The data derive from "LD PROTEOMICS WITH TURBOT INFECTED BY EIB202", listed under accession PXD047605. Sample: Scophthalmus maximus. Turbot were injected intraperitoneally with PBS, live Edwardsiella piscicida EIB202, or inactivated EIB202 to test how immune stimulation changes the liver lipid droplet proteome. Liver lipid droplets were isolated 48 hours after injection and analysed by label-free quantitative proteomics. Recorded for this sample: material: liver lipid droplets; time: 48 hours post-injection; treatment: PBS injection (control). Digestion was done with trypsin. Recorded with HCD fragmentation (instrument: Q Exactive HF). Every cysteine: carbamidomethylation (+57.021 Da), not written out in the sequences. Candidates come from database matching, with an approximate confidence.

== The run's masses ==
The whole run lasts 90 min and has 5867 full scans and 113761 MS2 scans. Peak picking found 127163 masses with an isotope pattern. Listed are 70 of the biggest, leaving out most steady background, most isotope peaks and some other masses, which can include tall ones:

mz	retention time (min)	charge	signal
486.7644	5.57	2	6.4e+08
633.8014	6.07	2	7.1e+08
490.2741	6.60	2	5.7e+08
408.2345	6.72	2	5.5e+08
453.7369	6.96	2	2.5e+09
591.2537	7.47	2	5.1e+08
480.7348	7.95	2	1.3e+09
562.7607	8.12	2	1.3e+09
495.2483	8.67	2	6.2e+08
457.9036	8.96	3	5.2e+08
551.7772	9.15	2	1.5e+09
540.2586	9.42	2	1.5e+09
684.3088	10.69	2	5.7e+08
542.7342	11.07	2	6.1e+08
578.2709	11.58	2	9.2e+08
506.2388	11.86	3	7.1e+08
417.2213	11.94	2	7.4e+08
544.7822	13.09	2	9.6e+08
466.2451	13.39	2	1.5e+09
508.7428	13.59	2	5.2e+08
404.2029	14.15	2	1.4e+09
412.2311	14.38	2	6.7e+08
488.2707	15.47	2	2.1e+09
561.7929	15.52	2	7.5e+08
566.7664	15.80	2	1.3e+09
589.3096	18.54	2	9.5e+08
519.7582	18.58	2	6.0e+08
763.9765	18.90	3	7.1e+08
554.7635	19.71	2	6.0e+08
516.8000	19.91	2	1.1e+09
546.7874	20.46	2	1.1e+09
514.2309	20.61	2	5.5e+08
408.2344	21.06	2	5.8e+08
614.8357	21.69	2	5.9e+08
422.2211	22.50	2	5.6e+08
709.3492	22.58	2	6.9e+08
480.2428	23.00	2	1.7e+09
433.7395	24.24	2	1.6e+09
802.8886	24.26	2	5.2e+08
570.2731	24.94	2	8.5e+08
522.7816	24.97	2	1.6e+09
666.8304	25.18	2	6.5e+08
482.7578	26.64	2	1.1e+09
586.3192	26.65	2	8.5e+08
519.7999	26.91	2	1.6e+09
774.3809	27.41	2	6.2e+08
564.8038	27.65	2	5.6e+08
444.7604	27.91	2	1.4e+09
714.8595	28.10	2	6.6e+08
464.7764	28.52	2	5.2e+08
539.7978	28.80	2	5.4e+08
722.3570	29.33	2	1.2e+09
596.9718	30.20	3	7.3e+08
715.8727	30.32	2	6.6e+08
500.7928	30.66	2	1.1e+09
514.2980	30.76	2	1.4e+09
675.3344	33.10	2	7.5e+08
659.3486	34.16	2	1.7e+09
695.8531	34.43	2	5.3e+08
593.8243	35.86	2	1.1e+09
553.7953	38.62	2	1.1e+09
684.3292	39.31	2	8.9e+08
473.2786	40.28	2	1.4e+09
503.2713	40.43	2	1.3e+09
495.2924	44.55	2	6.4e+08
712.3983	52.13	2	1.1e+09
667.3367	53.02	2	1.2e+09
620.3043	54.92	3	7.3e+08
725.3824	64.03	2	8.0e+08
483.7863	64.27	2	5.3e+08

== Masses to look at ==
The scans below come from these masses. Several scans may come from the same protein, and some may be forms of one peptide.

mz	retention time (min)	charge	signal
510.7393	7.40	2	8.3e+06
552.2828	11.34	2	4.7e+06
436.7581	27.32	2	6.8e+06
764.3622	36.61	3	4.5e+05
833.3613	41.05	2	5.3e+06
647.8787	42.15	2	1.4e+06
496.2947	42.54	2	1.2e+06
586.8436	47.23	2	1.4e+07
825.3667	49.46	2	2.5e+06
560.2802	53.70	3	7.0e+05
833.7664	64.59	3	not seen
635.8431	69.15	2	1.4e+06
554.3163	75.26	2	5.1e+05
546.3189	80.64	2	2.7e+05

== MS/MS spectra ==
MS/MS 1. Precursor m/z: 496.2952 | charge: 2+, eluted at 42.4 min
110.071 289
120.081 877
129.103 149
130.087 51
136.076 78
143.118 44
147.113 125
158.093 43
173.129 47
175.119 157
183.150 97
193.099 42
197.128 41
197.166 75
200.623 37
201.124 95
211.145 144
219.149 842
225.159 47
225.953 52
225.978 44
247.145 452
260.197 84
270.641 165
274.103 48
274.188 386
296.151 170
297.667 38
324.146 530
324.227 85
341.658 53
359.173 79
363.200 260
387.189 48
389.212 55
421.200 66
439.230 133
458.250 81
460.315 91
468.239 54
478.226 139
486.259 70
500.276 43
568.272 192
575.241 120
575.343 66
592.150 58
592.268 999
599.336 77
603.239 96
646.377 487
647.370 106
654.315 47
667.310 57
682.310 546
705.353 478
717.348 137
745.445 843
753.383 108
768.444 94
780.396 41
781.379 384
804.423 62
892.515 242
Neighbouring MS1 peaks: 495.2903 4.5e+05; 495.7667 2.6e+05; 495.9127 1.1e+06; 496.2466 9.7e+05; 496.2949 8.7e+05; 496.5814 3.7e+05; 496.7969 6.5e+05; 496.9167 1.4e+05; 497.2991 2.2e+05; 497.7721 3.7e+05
Peak assignments:
147.11  y1 +K
260.20  y2 +I
460.32  y4 +SL
575.34  y5 +D
646.38  y6 +A
745.45  y7 +V
892.52  y8 +F
247.15  b2 +VF
129.10  y1-H2O
130.09  y1-NH3
219.15  a2
274.10  int(ADS)
387.19  int(ADSL)
120.08  imm(F)
Shortlist:
* VFVADSLIK (prob. 0.98)
From: Histone-lysine N-methyltransferase SETD7 (F2P81_007539, A0A6A4T7X3)

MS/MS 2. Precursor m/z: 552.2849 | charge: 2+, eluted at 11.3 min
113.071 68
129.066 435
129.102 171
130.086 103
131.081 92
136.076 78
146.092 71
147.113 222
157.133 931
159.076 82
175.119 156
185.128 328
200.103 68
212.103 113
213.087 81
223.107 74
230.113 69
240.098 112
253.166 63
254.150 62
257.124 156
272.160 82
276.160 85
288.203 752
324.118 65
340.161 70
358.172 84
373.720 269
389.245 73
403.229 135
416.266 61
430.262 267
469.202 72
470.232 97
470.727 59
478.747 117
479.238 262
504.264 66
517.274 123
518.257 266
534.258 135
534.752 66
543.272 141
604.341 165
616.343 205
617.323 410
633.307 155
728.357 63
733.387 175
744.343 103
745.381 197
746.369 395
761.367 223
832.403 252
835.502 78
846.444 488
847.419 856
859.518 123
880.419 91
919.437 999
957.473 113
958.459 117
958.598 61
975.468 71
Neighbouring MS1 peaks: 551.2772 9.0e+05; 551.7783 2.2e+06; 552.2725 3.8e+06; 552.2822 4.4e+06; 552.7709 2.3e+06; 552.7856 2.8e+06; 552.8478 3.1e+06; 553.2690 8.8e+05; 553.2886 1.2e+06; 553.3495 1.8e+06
Peak assignments:
147.11  y1 +K
504.26  y4 +DLE
633.31  y5 +E
761.37  y6 +Q
832.40  y7 +A
919.44  y8 +S
185.13  b2 +AL
272.16  b3 +S
129.10  y1-H2O
130.09  y1-NH3
744.34  y6-NH3
254.15  b3-H2O
157.13  a2
543.27  parent-H2O^2
Shortlist:
* ALSAQEDLEK (prob. 0.99)
From: FERM domain-containing protein (F2P81_001420, A0A6A4TQ53)
Another precursor seems to contribute: GAQTEVNDLR (2+, m/z 551.78): b2 129.07, y1 175.12, b3 257.12, y2 288.20, b4 358.17, y3 403.23, y4 517.27, y5 616.34, y6 745.38

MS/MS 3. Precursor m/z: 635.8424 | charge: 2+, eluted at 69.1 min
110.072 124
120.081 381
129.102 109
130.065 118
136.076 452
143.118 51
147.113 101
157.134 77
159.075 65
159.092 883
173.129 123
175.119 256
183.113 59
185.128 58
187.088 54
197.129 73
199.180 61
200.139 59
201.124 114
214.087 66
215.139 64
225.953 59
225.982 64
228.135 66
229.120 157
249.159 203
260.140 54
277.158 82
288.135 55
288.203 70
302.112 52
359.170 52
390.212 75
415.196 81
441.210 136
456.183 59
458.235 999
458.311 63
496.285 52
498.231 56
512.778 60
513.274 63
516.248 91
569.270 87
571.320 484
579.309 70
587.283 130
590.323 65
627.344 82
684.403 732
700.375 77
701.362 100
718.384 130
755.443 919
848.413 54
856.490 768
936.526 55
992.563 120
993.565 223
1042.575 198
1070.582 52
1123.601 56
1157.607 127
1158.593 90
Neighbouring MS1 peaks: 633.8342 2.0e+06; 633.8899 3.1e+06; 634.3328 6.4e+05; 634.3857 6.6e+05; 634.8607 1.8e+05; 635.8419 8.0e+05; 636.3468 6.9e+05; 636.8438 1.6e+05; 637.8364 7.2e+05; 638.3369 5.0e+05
Peak assignments:
175.12  y1 +R
458.24  y4 +PGE
571.32  y5 +L
684.40  y6 +L
755.44  y7 +A
856.49  y8 +T
1042.58  y9 +W
1157.61  y10 +D
579.31  y10^2
229.12  b2 +LD
415.20  b3 +W
516.25  b4 +T
587.28  b5 +A
700.38  b6 +L
441.21  y4-NH3
277.16  y5-H2O^2
512.78  y9-H2O^2
513.27  y9-NH3^2
498.23  b4-H2O
569.27  b5-H2O
201.12  a2
157.13  int(AL-CO)
185.13  int(AL)
260.14  int(WT-CO)
288.14  int(WT)
302.11  int(DW)
359.17  int(WTA)
159.09  imm(W)
Shortlist:
* LDWTALLPGER (prob. 0.99)
From: Neutral cholesterol ester hydrolase 1 (SMAX5B_001224, A0A2U9CWU2)

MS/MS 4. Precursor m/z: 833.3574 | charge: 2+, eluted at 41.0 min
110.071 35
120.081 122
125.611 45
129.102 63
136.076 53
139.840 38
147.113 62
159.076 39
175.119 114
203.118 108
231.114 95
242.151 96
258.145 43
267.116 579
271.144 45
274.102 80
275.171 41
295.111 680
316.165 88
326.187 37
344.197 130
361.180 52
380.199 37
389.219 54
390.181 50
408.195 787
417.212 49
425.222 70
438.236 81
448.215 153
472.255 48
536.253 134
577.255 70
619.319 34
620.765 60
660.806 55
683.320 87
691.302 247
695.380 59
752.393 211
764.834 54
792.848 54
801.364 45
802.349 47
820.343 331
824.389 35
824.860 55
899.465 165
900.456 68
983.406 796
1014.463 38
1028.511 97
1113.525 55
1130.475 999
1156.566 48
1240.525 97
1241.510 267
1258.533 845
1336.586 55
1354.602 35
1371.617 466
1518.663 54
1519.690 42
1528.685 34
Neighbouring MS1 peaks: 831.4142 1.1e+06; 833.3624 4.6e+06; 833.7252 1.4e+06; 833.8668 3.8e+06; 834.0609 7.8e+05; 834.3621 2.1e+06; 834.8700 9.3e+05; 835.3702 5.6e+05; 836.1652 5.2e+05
Peak assignments:
175.12  y1 +R
361.18  y3 +GE
448.22  y4 +S
577.26  y5 +E
691.30  y6 +N
820.34  y7 +E
983.41  y8 +Y
1130.48  y9 +F
1258.53  y10 +Q
1371.62  y11 +L
295.11  b2 +M(ox)F
408.20  b3 +L
536.25  b4 +Q
683.32  b5 +F
1240.53  y10-H2O
1241.51  y10-NH3
620.77  y10-H2O^2
1354.60  y11-NH3
231.11  b2-CH4SO
344.20  b3-CH4SO
390.18  b3-H2O
472.26  b4-CH4SO
267.12  a2
380.20  a3
801.36  parent-CH4SO^2
242.15  int(LQ)
274.10  int(ESG)
389.22  int(FLQ)
120.08  imm(F)
136.08  imm(Y)
Shortlist:
* M(ox)FLQFYENESGER (prob. 0.90)
From: H/ACA ribonucleoprotein complex subunit 3 (F2P81_017940, A0A6A4S946)

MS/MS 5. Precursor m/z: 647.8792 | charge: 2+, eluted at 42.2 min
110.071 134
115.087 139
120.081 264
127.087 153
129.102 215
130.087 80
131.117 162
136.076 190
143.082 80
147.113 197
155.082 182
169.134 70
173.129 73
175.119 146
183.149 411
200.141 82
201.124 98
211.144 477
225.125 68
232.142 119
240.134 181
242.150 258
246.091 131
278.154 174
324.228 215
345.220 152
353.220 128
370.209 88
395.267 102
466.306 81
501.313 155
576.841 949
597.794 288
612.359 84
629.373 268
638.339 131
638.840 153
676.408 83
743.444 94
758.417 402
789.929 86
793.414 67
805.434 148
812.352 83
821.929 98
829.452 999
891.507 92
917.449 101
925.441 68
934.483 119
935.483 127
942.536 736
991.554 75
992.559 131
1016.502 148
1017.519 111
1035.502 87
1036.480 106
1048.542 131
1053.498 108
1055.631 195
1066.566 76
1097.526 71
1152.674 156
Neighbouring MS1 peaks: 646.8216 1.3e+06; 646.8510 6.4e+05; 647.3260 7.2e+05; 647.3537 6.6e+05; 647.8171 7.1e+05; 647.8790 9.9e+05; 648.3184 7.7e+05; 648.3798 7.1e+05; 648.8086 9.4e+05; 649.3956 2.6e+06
Peak assignments:
175.12  y1 +R
232.14  y2 +G
345.22  y3 +L
501.31  y5 +GV
629.37  y6 +Q
758.42  y7 +E
829.45  y8 +A
942.54  y9 +L
1055.63  y10 +L
1152.67  y11 +P
576.84  y11^2
612.36  y12^2 +A
143.08  b2 +AA
240.13  b3 +P
353.22  b4 +L
466.31  b5 +L
115.09  a2
183.15  int(PL-CO)
211.14  int(PL)
324.23  int(PLL)
395.27  int(APLL)
Shortlist:
* AAPLLAEQGVLGR (prob. 0.99)
From: Neutral cholesterol ester hydrolase 1 (SMAX5B_001224, A0A2U9CWU2)

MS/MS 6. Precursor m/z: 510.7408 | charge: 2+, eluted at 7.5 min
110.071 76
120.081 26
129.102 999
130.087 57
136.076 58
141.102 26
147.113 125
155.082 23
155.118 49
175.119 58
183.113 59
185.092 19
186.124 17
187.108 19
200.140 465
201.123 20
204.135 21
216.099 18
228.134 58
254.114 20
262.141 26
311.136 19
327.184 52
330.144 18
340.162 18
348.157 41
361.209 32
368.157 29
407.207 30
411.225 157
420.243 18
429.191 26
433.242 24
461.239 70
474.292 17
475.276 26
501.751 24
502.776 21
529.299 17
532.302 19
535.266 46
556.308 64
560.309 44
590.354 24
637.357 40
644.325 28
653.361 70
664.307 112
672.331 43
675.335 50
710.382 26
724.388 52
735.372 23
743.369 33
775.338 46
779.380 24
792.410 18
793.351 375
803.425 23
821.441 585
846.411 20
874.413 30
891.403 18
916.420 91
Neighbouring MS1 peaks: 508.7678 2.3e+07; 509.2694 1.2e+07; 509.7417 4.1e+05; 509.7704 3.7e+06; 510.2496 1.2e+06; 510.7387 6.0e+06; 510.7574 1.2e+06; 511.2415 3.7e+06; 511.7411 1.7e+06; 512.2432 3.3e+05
Peak assignments:
175.12  y1 +R
407.21  y3 +TM
535.27  y4 +Q
664.31  y5 +E
793.35  y6 +E
228.13  b2 +NI
775.34  y6-H2O
200.14  a2
Shortlist:
* NIEEQTMR (prob. 0.99)
From: FERM domain-containing protein (F2P81_001420, A0A6A4TQ53)

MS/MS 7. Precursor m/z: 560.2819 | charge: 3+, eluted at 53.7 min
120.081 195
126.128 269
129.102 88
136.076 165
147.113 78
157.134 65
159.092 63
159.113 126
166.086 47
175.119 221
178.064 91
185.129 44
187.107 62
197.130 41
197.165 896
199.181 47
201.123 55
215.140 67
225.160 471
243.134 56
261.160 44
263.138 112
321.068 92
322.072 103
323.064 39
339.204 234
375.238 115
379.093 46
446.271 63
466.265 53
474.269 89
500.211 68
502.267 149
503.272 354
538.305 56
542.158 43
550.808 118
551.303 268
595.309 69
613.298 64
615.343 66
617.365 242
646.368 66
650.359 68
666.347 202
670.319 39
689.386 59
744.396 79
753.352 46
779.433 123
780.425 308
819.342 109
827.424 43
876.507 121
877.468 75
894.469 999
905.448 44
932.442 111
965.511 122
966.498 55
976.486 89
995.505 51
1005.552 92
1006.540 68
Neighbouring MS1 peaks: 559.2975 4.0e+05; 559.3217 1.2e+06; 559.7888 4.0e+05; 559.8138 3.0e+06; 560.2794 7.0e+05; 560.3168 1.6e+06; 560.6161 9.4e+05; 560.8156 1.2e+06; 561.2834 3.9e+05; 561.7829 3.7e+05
Peak assignments:
147.11  y1 +K
466.27  y4 +FTA
595.31  y5 +E
666.35  y6 +A
779.43  y7 +L
995.51  y9 +SE
500.21  b4
613.30  b5 +L
129.10  y1-H2O
201.12  y2-NH3
753.35  b7-H2O
120.08  imm(F)
Shortlist:
* NQEQLASELAEFTAK (prob. 0.90)
From: FERM domain-containing protein (F2P81_001420, A0A6A4TQ53)

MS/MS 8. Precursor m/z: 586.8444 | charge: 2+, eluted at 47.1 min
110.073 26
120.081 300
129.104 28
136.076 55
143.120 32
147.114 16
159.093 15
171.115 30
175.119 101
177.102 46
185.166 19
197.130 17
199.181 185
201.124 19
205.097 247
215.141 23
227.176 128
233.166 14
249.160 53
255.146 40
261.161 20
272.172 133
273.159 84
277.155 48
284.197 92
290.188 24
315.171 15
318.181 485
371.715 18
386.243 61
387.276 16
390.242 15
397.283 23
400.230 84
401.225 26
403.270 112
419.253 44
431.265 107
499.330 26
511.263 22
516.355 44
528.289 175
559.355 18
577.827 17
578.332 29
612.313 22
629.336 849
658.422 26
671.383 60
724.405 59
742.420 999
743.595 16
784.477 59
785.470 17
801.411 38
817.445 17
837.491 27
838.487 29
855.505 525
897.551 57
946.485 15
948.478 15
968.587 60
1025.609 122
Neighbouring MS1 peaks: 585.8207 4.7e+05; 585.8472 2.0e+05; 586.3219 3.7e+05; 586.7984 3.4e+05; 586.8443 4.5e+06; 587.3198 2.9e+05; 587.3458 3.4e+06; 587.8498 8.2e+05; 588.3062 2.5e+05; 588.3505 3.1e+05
Peak assignments:
175.12  y1 +R
272.17  y2 +P
400.23  y3 +Q
528.29  y4 +Q
629.34  y5 +T
315.17  y5^2
742.42  y6 +L
371.72  y6^2
855.51  y7 +L
968.59  y8 +L
1025.61  y9 +G
205.10  b2 +FG
318.18  b3 +L
431.27  b4 +L
255.15  y2-NH3
511.26  y4-NH3
612.31  y5-NH3
724.41  y6-H2O
837.49  y7-H2O
419.25  y7-H2O^2
177.10  a2
290.19  a3
403.27  a4
578.33  parent-NH3^2
197.13  int(LT-H2O)
199.18  int(LL-CO)
215.14  int(LT)
227.18  int(LL)
284.20  int(GLL)
397.28  int(GLLL)
120.08  imm(F)
Shortlist:
* FGLLLTQQPR (prob. 0.99)
From: H/ACA ribonucleoprotein complex subunit 3 (F2P81_017940, A0A6A4S946)

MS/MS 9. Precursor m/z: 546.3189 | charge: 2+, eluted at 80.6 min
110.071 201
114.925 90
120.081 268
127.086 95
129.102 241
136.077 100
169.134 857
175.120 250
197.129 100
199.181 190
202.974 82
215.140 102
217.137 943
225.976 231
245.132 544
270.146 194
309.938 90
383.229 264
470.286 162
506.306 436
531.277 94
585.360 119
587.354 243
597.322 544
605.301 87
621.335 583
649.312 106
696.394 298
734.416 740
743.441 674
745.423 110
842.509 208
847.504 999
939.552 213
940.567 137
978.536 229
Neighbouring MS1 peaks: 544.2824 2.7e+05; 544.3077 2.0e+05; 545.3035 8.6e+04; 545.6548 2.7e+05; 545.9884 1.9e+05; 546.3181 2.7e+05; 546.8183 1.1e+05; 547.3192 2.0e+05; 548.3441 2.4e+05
Peak assignments:
175.12  y1 +R
506.31  y4 +ALF
621.34  y5 +D
734.42  y6 +L
847.50  y7 +L
978.54  y8 +M
245.13  b2 +LM
217.14  a2
120.08  imm(F)
Shortlist:
* LMLLDALFR (prob. 0.99)
From: Neutral cholesterol ester hydrolase 1 (SMAX5B_001224, A0A2U9CWU2)

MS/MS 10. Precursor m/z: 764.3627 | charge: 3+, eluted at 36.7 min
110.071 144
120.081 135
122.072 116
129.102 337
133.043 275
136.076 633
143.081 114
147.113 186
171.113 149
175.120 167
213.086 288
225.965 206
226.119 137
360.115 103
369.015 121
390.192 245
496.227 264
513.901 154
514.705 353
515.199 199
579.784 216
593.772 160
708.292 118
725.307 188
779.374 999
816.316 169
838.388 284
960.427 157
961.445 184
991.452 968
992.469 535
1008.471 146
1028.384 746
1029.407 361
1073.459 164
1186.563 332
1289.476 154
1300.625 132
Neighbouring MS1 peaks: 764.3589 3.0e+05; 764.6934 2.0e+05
Peak assignments:
175.12  y1 +R
779.37  y6
390.19  y6^2
991.45  y8 +PD
496.23  y8^2
1073.46  b10
1186.56  b11 +L
593.77  b11^2
110.07  imm(H)
133.04  imm(C(cam))
136.08  imm(Y)
Shortlist:
* STSTCIATHNLLPDPYESQR picked at isotope +1 (prob. 0.70)
* STSTCIATHN(deam)LLPDPYESQR (prob. 0.10)
The extra dalton could be deamidation or an isotope peak.
From: Histone-lysine N-methyltransferase SETD7 (F2P81_007539, A0A6A4T7X3), if the peptide is right

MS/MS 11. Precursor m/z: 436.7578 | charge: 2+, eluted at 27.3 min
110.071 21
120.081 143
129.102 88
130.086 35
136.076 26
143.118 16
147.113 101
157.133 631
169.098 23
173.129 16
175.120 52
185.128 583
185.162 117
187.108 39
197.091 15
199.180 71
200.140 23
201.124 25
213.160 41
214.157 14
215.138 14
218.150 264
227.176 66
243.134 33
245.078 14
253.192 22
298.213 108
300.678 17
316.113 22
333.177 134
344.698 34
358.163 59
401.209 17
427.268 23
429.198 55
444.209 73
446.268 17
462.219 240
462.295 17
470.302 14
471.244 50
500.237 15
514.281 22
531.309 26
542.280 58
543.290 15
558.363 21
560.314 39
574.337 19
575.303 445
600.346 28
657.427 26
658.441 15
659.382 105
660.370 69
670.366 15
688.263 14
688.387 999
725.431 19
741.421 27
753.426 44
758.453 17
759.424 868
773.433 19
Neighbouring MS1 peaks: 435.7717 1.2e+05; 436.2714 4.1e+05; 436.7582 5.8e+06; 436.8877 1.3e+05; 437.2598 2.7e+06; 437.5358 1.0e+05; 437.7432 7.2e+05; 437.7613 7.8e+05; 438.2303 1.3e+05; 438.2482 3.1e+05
Peak assignments:
147.11  y1 +K
218.15  y2 +A
333.18  y3 +D
462.22  y4 +E
575.30  y5 +L
688.39  y6 +L
344.70  y6^2
759.42  y7 +A
185.13  b2 +IA
298.21  b3 +L
129.10  y1-H2O
130.09  y1-NH3
200.14  y2-H2O
201.12  y2-NH3
444.21  y4-H2O
741.42  y7-H2O
157.13  a2
199.18  int(LL-CO)
215.14  int(LE-CO)
227.18  int(LL)
243.13  int(LE)
245.08  int(ED)
316.11  int(EDA)
358.16  int(LED)
429.20  int(LEDA)
471.24  int(LLED)
Shortlist:
* IALLEDAK (prob. 0.99)
From: FERM domain-containing protein (F2P81_001420, A0A6A4TQ53)

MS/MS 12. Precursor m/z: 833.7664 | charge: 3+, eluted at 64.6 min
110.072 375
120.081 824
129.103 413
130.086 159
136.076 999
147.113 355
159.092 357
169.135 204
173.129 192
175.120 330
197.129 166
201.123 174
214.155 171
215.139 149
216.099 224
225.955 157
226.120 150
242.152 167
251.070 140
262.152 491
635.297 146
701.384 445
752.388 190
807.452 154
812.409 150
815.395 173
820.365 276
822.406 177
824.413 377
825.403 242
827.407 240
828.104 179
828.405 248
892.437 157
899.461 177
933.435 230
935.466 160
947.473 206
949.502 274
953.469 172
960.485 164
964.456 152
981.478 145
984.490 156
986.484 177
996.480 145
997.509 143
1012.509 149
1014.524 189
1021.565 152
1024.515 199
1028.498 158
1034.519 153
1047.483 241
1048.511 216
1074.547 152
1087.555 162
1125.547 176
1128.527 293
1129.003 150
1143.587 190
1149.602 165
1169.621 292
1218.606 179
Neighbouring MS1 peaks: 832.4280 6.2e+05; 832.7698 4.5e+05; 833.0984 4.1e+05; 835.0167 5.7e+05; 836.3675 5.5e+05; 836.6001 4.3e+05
Peak assignments:
147.11  y1 +K
933.44  y7
1047.48  y8 +N
986.48  y17^2
1169.62  b11
129.10  y1-H2O
130.09  y1-NH3
828.41  y15-NH3^2
1034.52  y18-NH3^2
828.10  parent-NH3^3
242.15  int(ALG)
110.07  imm(H)
136.08  imm(Y)
159.09  imm(W)
Shortlist:
* KGTQLWLGVDALGLNIYEHEDK (prob. 0.45)
From: FERM domain-containing protein (F2P81_001420, A0A6A4TQ53), if the peptide is right

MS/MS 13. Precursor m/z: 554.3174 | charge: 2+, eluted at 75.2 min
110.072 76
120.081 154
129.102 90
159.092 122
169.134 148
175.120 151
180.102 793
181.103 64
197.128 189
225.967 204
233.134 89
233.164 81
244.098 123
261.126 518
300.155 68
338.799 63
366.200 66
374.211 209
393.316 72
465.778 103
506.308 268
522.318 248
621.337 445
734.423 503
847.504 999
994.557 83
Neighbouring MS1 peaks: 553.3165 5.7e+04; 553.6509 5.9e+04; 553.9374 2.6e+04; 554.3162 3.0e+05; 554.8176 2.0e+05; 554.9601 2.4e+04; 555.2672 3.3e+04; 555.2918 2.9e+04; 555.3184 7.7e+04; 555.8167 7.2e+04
Against scan 9, the neutral mass is about 16.00 Da heavier. Shared peaks include scan 9's y1, y4, y5, y6 and y7. Moved by the same mass: that scan's b2 to 261.13.
Peak assignments:
175.12  y1 +R
506.31  y4 +ALF
621.34  y5 +D
734.42  y6 +L
847.50  y7 +L
994.56  y8 +M(ox)
261.13  b2 +LM(ox)
374.21  b3 +L
197.13  b2-CH4SO
233.13  a2
522.32  parent-CH4SO^2
300.16  int(LDA)
120.08  imm(F)
Shortlist:
* LM(ox)LLDALFR (prob. 0.99)
From: Neutral cholesterol ester hydrolase 1 (SMAX5B_001224, A0A2U9CWU2)

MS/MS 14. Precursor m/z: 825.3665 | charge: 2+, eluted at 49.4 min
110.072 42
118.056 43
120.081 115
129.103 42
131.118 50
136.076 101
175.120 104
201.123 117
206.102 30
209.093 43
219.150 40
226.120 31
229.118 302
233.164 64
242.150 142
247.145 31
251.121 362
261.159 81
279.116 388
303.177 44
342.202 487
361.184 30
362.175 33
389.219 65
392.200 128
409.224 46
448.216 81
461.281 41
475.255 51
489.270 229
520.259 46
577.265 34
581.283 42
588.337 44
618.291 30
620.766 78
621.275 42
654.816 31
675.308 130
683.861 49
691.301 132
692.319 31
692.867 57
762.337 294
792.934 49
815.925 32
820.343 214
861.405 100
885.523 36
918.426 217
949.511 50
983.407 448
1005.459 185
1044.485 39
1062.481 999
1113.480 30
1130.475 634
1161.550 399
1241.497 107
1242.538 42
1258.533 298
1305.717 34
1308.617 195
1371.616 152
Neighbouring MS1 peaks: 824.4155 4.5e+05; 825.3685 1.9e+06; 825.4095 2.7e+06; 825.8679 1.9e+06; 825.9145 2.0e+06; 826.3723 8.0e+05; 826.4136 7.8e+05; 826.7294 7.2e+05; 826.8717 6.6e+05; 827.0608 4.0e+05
Relative to scan 4, this peptide measures about 15.98 Da lighter. Shared peaks include scan 4's y3, y4, y6, y7, y8, y9, y10 and y11. Shifted by that mass: that scan's b4 to 520.26.
Peak assignments:
175.12  y1 +R
361.18  y3 +GE
448.22  y4 +S
691.30  y6 +NE
820.34  y7 +E
983.41  y8 +Y
1130.48  y9 +F
1258.53  y10 +Q
1371.62  y11 +L
279.12  b2 +MF
392.20  b3 +L
520.26  b4 +Q
1241.50  y10-NH3
620.77  y10-H2O^2
251.12  a2
389.22  int(FLQ)
120.08  imm(F)
136.08  imm(Y)
Shortlist:
* MFLQFYENESGER (prob. 0.99)
From: H/ACA ribonucleoprotein complex subunit 3 (F2P81_017940, A0A6A4S946)
Another precursor seems to contribute: DLLFVGSGVSGGEEGAR (2+, m/z 825.41): b2 229.12, y3 303.18, b3 342.20, b4 489.27, b5 588.34, y7 675.31, y8 762.34, y9 861.41, y10 918.43, y11 1005.46, y12 1062.48, y13 1161.55, y14 1308.62

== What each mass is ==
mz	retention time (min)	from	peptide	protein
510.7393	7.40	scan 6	NIEEQTMR	FERM domain-containing protein (A0A6A4TQ53)
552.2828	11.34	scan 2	ALSAQEDLEK	FERM domain-containing protein (A0A6A4TQ53)
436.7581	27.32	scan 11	IALLEDAK	FERM domain-containing protein (A0A6A4TQ53)
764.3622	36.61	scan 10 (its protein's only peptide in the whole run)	STSTCIATHNLLPDPYESQR picked at isotope +1 (uncertain)	Histone-lysine N-methyltransferase SETD7 (A0A6A4T7X3), if the peptide is right (rests on one peptide)
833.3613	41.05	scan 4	M(ox)FLQFYENESGER	H/ACA ribonucleoprotein complex subunit 3 (A0A6A4S946)
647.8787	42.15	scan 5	AAPLLAEQGVLGR	Neutral cholesterol ester hydrolase 1 (A0A2U9CWU2)
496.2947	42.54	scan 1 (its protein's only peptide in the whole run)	VFVADSLIK	Histone-lysine N-methyltransferase SETD7 (A0A6A4T7X3) (rests on one peptide)
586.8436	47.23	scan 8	FGLLLTQQPR	H/ACA ribonucleoprotein complex subunit 3 (A0A6A4S946)
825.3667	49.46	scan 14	MFLQFYENESGER	H/ACA ribonucleoprotein complex subunit 3 (A0A6A4S946)
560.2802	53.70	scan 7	NQEQLASELAEFTAK	FERM domain-containing protein (A0A6A4TQ53)
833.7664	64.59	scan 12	KGTQLWLGVDALGLNIYEHEDK (only a guess)	FERM domain-containing protein (A0A6A4TQ53), if the peptide is right
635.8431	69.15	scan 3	LDWTALLPGER	Neutral cholesterol ester hydrolase 1 (A0A2U9CWU2)
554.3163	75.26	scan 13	LM(ox)LLDALFR	Neutral cholesterol ester hydrolase 1 (A0A2U9CWU2)
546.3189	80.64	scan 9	LMLLDALFR	Neutral cholesterol ester hydrolase 1 (A0A2U9CWU2)

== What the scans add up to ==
- Scans 2, 6, 7 and 11: 4 peptides of FERM domain-containing protein (F2P81_001420, A0A6A4TQ53). These scans cover residues 353-360, 413-435 and 449-458 of its 661 residues. Scan 12 may belong here too.
- Scans 3, 5, 9 and 13: 3 peptides of Neutral cholesterol ester hydrolase 1 (SMAX5B_001224, A0A2U9CWU2). These scans cover residues 32-40, 284-294 and 334-346 of its 418 residues.
- Scans 4, 8 and 14: 2 peptides of H/ACA ribonucleoprotein complex subunit 3 (F2P81_017940, A0A6A4S946). These scans cover residues 50-62 and 101-110 of its 113 residues.